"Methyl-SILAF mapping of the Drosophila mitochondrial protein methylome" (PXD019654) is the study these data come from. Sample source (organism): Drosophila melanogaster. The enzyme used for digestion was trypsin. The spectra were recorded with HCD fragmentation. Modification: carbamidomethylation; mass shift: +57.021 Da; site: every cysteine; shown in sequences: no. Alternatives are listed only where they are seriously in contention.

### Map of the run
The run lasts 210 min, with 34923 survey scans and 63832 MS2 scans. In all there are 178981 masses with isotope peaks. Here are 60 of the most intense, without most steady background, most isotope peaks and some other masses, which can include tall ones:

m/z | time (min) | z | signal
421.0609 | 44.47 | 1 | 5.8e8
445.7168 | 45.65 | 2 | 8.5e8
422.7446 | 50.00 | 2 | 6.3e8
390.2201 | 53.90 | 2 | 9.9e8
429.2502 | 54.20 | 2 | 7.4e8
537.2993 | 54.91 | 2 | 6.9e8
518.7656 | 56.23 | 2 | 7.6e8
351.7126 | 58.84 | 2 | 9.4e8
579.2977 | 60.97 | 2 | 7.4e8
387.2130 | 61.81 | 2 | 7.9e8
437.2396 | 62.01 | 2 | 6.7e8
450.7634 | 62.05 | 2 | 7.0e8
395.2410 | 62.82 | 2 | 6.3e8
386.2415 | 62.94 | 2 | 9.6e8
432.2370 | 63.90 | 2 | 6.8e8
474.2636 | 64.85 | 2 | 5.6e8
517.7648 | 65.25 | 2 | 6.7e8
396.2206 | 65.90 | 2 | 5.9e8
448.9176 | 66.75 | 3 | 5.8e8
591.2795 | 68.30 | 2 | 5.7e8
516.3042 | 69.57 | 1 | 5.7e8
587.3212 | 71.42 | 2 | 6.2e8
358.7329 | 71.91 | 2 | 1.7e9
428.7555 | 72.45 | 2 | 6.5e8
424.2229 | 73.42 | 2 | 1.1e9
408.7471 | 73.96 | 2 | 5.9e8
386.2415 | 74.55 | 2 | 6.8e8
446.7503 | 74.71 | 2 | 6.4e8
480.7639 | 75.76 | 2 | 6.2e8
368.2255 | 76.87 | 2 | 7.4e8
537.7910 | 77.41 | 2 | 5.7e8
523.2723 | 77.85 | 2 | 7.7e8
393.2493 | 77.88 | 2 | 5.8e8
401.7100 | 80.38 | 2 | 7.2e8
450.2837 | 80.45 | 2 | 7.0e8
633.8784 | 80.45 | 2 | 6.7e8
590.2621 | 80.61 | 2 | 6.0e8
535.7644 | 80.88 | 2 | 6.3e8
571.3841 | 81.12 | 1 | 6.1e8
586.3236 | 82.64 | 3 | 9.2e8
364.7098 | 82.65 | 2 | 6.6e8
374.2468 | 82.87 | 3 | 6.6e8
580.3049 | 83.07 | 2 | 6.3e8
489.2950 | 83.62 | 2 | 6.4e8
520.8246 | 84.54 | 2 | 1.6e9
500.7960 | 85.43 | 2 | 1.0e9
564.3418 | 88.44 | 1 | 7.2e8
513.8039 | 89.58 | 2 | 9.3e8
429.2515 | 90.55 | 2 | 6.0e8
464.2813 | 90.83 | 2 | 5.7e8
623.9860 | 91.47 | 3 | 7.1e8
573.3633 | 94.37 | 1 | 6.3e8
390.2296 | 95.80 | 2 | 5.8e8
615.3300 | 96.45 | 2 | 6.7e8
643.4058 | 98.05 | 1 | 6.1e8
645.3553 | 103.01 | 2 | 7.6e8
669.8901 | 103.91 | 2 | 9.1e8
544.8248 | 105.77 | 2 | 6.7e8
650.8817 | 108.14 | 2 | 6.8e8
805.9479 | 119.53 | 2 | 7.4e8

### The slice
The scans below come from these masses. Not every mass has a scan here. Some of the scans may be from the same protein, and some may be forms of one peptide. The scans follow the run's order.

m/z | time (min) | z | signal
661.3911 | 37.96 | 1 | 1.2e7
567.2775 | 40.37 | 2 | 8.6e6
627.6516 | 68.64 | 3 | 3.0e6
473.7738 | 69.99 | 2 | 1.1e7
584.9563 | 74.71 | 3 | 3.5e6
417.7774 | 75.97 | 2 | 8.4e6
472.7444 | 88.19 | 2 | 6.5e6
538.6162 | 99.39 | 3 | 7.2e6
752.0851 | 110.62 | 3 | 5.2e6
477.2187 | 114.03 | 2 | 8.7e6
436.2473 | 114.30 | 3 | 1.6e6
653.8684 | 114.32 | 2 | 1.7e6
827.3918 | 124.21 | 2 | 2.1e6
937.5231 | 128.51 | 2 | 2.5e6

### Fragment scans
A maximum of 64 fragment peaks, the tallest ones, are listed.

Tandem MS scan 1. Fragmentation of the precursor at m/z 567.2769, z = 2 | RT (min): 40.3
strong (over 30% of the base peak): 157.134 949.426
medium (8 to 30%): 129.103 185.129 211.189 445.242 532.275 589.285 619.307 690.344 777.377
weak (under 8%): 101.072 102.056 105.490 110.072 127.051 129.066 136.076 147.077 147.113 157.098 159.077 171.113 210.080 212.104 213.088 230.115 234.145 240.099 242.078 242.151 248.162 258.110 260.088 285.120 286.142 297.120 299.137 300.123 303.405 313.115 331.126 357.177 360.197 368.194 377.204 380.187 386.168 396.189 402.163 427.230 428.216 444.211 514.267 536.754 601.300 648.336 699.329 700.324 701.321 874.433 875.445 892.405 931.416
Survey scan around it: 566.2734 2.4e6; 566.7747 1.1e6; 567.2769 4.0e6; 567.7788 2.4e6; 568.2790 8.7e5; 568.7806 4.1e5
Peptide call: AIGDSASSPNSK
Assignment confidence: secure, 99%
Fragment ions: 157.134 = a(2); 949.426 = y(10); 445.242 = y(4); 185.129 = b(2); 777.377 = y(8); 619.307 = y(6); 690.344 = y(7); 129.103 = y(1)-H2O; 532.275 = y(5); 931.416 = y(10)-H2O; 892.405 = y(9); 242.151 = b(3); 234.145 = y(2); 212.104 = internal-PN; 428.216 = y(4)-NH3; 147.113 = y(1); 260.088 = internal-GDS; 357.177 = b(4); 427.230 = y(4)-H2O; 299.137 = internal-SPN; 286.142 = internal-IGD; 331.126 = internal-GDSA; 242.078 = internal-GDS-H2O; 514.267 = y(5)-H2O; 380.187 = y(8)-H2O²⁺; 171.113 = internal-IG; 444.211 = b(5); 159.077 = internal-SA; 601.300 = y(6)-H2O; 386.168 = internal-SSPN

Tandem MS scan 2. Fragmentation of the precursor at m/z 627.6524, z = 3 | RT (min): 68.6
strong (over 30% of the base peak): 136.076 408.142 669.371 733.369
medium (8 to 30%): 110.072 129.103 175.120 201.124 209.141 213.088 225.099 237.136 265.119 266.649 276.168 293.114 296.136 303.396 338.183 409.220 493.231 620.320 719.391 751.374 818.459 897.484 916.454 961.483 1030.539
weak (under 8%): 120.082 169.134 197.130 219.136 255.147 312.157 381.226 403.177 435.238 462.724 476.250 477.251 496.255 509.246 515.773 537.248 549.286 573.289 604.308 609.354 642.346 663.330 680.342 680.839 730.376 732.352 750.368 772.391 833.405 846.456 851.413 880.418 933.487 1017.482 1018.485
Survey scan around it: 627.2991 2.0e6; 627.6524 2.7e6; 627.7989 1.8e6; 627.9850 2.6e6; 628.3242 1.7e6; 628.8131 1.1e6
Peptide call: HVTPPMSTPDVVANCKK
Assignment confidence: secure, 99%
Fragment ions: 338.183 = b(3); 1030.539 = y(9); 110.072 = immonium H; 620.320 = y(5); 129.103 = y(1)-H2O; 916.454 = y(8)-NH3; 237.136 = b(2); 719.391 = y(6); 818.459 = y(7); 266.649 = b(5)²⁺; 209.141 = a(2); 435.238 = b(4); 515.773 = y(9)²⁺; 732.352 = b(7)-H2O; 663.330 = b(6); 312.157 = internal-PDV; 772.391 = y(14)²⁺; 933.487 = y(8); 833.405 = b(8)-H2O; 750.368 = b(7); 549.286 = y(4); 851.413 = b(8); 403.177 = internal-NCK

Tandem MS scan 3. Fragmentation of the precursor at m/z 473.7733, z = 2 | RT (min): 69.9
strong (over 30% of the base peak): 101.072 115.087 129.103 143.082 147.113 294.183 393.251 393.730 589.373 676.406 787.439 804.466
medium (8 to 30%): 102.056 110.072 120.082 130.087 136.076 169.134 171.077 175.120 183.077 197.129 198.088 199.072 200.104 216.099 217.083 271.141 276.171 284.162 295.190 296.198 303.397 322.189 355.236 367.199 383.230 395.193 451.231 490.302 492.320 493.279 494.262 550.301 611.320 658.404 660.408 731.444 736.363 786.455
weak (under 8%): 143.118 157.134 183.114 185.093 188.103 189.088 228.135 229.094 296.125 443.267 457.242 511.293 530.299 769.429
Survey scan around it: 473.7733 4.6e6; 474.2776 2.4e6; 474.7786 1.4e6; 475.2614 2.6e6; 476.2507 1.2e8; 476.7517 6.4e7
Peptide call: AAQSPVVFK
Assignment confidence: secure, 99%
Fragment ions: 676.406 = y(6); 115.087 = a(2); 589.373 = y(5); 143.082 = b(2); 101.072 = immonium Q; 294.183 = y(2); 393.251 = y(3); 787.439 = y(7)-NH3; 129.103 = y(1)-H2O; 147.113 = y(1); 393.730 = y(7)-H2O²⁺; 804.466 = y(7); 120.082 = immonium F; 284.162 = internal-SPV; 200.104 = internal-AQ; 197.129 = internal-PV; 296.198 = internal-PVV; 130.087 = y(1)-NH3; 383.230 = internal-SPVV; 295.190 = y(5)²⁺; 169.134 = internal-PV-CO; 786.455 = y(7)-H2O; 271.141 = b(3); 492.320 = y(4); 216.099 = internal-QS; 276.171 = y(2)-H2O; 198.088 = internal-QS-H2O; 188.103 = internal-QS-CO; 185.093 = internal-SP; 443.267 = internal-PVVF

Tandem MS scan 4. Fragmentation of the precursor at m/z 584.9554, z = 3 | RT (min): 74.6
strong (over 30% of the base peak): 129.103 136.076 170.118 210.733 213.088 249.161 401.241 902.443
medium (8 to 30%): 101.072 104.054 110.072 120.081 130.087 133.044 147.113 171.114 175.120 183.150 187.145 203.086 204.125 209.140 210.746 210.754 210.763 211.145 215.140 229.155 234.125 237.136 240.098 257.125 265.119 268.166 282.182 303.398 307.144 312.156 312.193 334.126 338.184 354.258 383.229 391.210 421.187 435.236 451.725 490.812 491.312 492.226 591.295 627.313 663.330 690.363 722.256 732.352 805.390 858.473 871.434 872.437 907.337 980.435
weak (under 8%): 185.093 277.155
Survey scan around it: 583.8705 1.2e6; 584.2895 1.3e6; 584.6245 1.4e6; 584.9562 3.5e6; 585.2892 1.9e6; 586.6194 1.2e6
Against scan 2, this peptide measures about 128.09 Da lighter. Shared peaks include scan 2's b(2), b(3), b(4) and b(6). Shifted by that mass: that scan's y(4) to 421.187 (y(3) here), y(5) to 492.226 (y(4) here), y(6) to 591.295 (y(5) here), y(7) to 690.363 (y(6) here), y(8) to 805.390 (y(7) here).
Peptide call: HVTPPMSTPDVVANCK
Assignment confidence: secure, 99%
Fragment ions: 129.103 = y(1)-H2O; 902.443 = y(8); 110.072 = immonium H; 492.226 = y(4); 591.295 = y(5); 147.113 = y(1); 805.390 = y(7); 690.363 = y(6); 133.044 = immonium C(cam); 307.144 = y(2); 732.352 = b(7)-H2O; 338.184 = b(3); 237.136 = b(2); 421.187 = y(3); 312.156 = internal-PDV; 130.087 = y(1)-NH3; 435.236 = b(4); 451.725 = y(8)²⁺; 663.330 = b(6); 209.140 = a(2); 104.054 = immonium M

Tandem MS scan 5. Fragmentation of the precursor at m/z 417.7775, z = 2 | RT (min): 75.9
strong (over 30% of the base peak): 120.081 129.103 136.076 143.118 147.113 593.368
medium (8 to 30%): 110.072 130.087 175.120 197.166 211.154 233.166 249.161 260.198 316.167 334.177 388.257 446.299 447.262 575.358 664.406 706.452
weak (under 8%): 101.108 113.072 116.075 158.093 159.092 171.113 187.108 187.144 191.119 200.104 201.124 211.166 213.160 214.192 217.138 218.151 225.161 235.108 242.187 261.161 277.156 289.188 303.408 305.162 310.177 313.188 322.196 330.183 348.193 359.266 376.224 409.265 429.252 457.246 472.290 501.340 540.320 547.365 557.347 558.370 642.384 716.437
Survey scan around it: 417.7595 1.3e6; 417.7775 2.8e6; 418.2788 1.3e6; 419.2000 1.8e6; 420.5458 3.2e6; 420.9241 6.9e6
Peptide call: KIFSVLK
Assignment confidence: secure, 99%
Fragment ions: 129.103 = y(1)-H2O; 593.368 = y(5); 147.113 = y(1); 120.081 = immonium F; 706.452 = y(6); 260.198 = y(2); 130.087 = y(1)-NH3; 316.167 = internal-FSV-H2O; 334.177 = internal-FSV; 447.262 = internal-IFSV; 446.299 = y(4); 575.358 = b(5); 242.187 = b(2); 330.183 = internal-IFS-H2O; 359.266 = y(3); 409.265 = prec-NH3²⁺; 348.193 = internal-IFS; 225.161 = b(2)-NH3; 557.347 = b(5)-H2O; 547.365 = a(5); 101.108 = a(1); 214.192 = a(2)

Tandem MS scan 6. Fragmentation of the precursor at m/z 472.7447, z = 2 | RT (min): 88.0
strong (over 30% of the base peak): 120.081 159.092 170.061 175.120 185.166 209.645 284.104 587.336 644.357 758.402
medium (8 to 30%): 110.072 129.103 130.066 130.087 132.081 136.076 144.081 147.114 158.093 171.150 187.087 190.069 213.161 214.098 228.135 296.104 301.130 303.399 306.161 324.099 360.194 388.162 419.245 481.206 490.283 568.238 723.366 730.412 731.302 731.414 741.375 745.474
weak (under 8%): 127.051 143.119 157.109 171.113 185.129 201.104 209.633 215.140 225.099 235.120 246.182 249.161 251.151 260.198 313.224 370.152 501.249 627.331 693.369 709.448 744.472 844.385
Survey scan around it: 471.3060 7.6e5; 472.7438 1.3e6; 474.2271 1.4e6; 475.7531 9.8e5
Peptide call: WNGPALMR
Assignment confidence: secure, 99%
Fragment ions: 159.092 = immonium W; 644.357 = y(6); 758.402 = y(7); 587.336 = y(5); 284.104 = b(2)-NH3; 175.120 = y(1); 741.375 = y(7)-NH3; 490.283 = y(4); 419.245 = y(3); 306.161 = y(2); 158.093 = y(1)-NH3; 301.130 = b(2); 627.331 = y(6)-NH3; 157.109 = y(1)-H2O

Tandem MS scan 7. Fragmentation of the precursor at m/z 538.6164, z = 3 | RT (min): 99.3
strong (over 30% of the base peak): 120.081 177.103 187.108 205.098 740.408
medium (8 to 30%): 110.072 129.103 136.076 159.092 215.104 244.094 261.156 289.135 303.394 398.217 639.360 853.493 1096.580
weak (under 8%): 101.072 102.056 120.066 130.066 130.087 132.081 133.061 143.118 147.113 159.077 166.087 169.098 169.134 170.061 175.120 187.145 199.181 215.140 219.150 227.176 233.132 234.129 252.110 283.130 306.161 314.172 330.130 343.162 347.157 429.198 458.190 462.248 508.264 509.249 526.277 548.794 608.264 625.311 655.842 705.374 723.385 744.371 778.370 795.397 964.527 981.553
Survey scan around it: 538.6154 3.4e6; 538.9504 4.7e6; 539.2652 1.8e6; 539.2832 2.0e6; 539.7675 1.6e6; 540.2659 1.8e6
Peptide call: GFVDVDQLTLQHNK
Assignment confidence: secure, 99%
Fragment ions: 120.081 = immonium F; 177.103 = a(2); 740.408 = y(6); 187.108 = internal-VD-CO; 205.098 = b(2); 215.104 = internal-VD; 398.217 = y(3); 853.493 = y(7); 639.360 = y(5); 244.094 = internal-DQ; 1096.580 = y(9); 261.156 = y(2); 129.103 = y(1)-H2O; 110.072 = immonium H; 147.113 = y(1); 526.277 = y(4); 187.145 = internal-LT-CO; 964.527 = y(8)-NH3; 101.072 = immonium Q; 330.130 = internal-DVD; 343.162 = internal-VDQ; 509.249 = y(4)-NH3; 252.110 = internal-HN; 981.553 = y(8); 723.385 = y(6)-NH3; 458.190 = internal-DVDQ; 655.842 = y(11)²⁺; 215.140 = internal-LT; 705.374 = y(12)²⁺; 314.172 = internal-VDV; 429.198 = internal-VDVD; 508.264 = y(4)-H2O; 130.087 = y(1)-NH3; 548.794 = y(9)²⁺

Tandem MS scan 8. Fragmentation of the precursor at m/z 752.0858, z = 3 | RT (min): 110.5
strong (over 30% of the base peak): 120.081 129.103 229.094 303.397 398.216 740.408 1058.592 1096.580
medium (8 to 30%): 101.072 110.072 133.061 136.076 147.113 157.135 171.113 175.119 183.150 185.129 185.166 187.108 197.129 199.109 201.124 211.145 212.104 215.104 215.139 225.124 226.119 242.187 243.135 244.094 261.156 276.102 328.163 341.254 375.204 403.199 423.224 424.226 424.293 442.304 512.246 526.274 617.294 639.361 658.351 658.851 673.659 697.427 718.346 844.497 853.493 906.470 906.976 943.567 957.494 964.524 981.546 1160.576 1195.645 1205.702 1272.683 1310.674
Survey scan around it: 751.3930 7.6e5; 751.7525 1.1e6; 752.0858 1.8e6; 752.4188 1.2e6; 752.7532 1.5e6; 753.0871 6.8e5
Peptide call: KLVTPTGFVDVDQLTLQHNK via the M+1 peak
Assignment confidence: secure, 99%
Fragment ions: 129.103 = y(1)-H2O; 740.408 = y(6); 120.081 = immonium F; 1058.592 = b(10); 398.216 = y(3); 1096.580 = y(9); 261.156 = y(2); 844.497 = b(8); 853.493 = y(7); 110.072 = immonium H; 101.072 = immonium Q; 1310.674 = y(11); 617.294 = internal-PTGFVD; 442.304 = b(4); 171.113 = internal-TP-CO; 639.361 = y(5); 341.254 = b(3); 147.113 = y(1); 201.124 = internal-VT; 1272.683 = b(12); 215.104 = internal-VD; 424.293 = b(4)-H2O; 697.427 = b(7); 906.976 = y(16)²⁺+i; 526.274 = y(4); 197.129 = internal-LT-H2O; 199.109 = internal-TP; 242.187 = b(2); 964.524 = y(8)-NH3; 981.546 = y(8); 215.139 = internal-LT; 906.470 = y(16)²⁺; 403.199 = internal-PTGF; 244.094 = internal-DQ; 943.567 = b(9); 187.108 = internal-VD-CO; 1195.645 = y(10)

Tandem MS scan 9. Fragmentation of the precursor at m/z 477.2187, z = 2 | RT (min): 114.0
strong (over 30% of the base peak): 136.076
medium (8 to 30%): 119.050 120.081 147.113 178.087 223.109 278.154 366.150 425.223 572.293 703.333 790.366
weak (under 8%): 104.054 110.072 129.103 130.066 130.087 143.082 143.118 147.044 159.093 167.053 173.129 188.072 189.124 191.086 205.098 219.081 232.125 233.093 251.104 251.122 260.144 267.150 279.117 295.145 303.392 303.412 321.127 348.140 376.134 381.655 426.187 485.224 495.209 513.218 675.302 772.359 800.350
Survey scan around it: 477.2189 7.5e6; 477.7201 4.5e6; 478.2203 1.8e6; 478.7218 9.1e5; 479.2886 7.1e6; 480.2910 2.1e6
Peptide call: YSMFFMK
Assignment confidence: secure, 99%
Fragment ions: 136.076 = immonium Y; 790.366 = y(6); 223.109 = a(2); 278.154 = y(2); 425.223 = y(3); 120.081 = immonium F; 572.293 = y(4); 703.333 = y(5); 147.113 = y(1); 366.150 = internal-SMF; 104.054 = immonium M; 129.103 = y(1)-H2O; 279.117 = internal-MF; 251.104 = b(2); 426.187 = internal-MFF; 251.122 = internal-MF-CO; 219.081 = internal-SM; 130.087 = y(1)-NH3; 295.145 = internal-FF; 513.218 = internal-SMFF; 267.150 = internal-FF-CO; 260.144 = y(2)-H2O; 233.093 = b(2)-H2O; 348.140 = internal-SMF-H2O; 191.086 = internal-SM-CO; 772.359 = y(6)-H2O

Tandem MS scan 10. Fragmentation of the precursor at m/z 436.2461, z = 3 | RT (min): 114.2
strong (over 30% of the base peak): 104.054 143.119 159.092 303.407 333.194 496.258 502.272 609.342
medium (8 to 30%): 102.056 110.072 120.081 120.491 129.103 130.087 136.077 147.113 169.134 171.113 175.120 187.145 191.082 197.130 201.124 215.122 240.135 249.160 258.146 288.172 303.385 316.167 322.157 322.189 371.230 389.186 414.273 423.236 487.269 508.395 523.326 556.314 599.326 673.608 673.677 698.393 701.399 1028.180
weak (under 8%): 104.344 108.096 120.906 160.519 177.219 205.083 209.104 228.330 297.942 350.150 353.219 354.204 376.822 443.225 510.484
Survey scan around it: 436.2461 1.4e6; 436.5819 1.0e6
Peptide call: KELMPVLYWK
Assignment confidence: secure, 99%
Fragment ions: 502.272 = b(4); 609.342 = y(4); 333.194 = y(2); 159.092 = immonium W; 496.258 = y(3); 104.054 = immonium M; 129.103 = y(1)-H2O; 169.134 = internal-PV-CO; 371.230 = b(3); 136.077 = immonium Y; 698.393 = b(6); 258.146 = b(2); 147.113 = y(1); 130.087 = y(1)-NH3; 599.326 = b(5); 197.130 = internal-PV; 316.167 = y(2)-NH3; 240.135 = b(2)-H2O; 322.157 = internal-YW-CO; 102.056 = immonium E; 353.219 = b(3)-H2O; 350.150 = internal-YW; 354.204 = b(3)-NH3

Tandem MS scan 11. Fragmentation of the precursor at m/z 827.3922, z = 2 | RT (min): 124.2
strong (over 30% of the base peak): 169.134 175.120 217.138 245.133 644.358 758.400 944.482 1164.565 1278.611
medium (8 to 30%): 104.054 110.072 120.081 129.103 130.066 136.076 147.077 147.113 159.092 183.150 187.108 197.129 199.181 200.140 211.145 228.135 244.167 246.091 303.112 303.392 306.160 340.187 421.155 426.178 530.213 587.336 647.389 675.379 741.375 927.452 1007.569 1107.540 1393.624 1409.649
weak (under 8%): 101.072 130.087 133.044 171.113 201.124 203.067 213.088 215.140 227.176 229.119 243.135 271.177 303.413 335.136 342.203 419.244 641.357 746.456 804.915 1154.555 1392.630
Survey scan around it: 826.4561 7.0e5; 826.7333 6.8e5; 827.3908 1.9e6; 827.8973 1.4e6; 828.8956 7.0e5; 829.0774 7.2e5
Relative to scan 6, the neutral mass is about 709.29 Da heavier. The peaks in common include scan 6's y(1), y(2), y(3), y(5), y(6) and y(7).
Peptide call: LMMNGYWNGPALMR
Assignment confidence: secure, 99%
Fragment ions: 944.482 = y(8); 217.138 = a(2); 644.358 = y(6); 758.400 = y(7); 245.133 = b(2); 1164.565 = y(10); 175.120 = y(1); 1278.611 = y(11); 136.076 = immonium Y; 587.336 = y(5); 1107.540 = y(9); 1409.649 = y(12); 306.160 = y(2); 104.054 = immonium M; 159.092 = immonium W; 927.452 = y(8)-NH3; 246.091 = internal-MN; 741.375 = y(7)-NH3; 530.213 = b(5)-NH3; 303.112 = internal-MNG; 1393.624 = y(12)-NH3+i; 1392.630 = y(12)-NH3; 335.136 = internal-NGY; 419.244 = y(3)

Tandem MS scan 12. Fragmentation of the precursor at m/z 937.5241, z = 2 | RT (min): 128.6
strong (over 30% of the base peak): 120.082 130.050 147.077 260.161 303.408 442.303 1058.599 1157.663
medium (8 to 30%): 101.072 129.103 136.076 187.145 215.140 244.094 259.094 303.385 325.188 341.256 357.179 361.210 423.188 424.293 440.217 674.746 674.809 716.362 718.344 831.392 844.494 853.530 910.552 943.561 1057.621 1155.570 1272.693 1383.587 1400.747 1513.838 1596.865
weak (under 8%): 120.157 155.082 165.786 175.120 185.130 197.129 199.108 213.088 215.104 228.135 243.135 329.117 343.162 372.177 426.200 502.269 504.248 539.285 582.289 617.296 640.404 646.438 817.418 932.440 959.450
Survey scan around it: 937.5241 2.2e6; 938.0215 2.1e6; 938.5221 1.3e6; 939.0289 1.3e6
Peptide call: KLVTPTGFVDVDQLTLQ
Assignment confidence: secure, 99%
Fragment ions: 147.077 = y(1); 260.161 = y(2); 120.082 = immonium F; 130.050 = y(1)-NH3; 1058.599 = b(10); 442.303 = b(4); 1157.663 = b(11); 943.561 = b(9); 1272.693 = b(12); 244.094 = internal-DQ; 215.140 = internal-LT; 424.293 = b(4)-H2O; 844.494 = b(8); 1400.747 = b(13); 341.256 = b(3); 361.210 = y(3); 187.145 = internal-LT-CO; 357.179 = internal-DQL; 1596.865 = b(15)-H2O; 101.072 = immonium Q; 1513.838 = b(14); 215.104 = internal-VD; 640.404 = b(6); 199.108 = internal-TP; 617.296 = internal-PTGFVD; 502.269 = internal-PTGFV; 343.162 = internal-VDQ; 243.135 = y(2)-NH3; 197.129 = internal-LT-H2O

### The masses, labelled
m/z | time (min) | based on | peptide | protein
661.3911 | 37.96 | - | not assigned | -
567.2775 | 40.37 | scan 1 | AIGDSASSPNSK | Sqor
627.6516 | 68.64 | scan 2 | HVTPPMSTPDVVANCKK | Sqor
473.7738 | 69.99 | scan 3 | AAQSPVVFK | Sqor
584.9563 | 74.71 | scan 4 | HVTPPMSTPDVVANCK | Sqor
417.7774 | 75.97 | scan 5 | KIFSVLK | Sqor
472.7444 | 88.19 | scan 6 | WNGPALMR | Sqor
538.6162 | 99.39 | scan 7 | GFVDVDQLTLQHNK | Sqor
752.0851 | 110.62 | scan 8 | KLVTPTGFVDVDQLTLQHNK via the M+1 peak | Sqor
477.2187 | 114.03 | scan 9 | YSMFFMK | Sqor
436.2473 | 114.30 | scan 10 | KELMPVLYWK | Sqor
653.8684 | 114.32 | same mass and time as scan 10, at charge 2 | KELMPVLYWK | Sqor
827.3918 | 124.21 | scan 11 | LMMNGYWNGPALMR | Sqor
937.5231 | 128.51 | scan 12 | KLVTPTGFVDVDQLTLQ | Sqor

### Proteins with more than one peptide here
- Scans 1, 2, 3, 4, 5, 6, 7, 8, 9, 10, 11 and 12: 12 peptides of Sulfide:quinone oxidoreductase, mitochondrial (Sqor, Q9VZF6). These scans cover residues 295-330, 336-347, 353-361 and 415-452 of its 457 residues.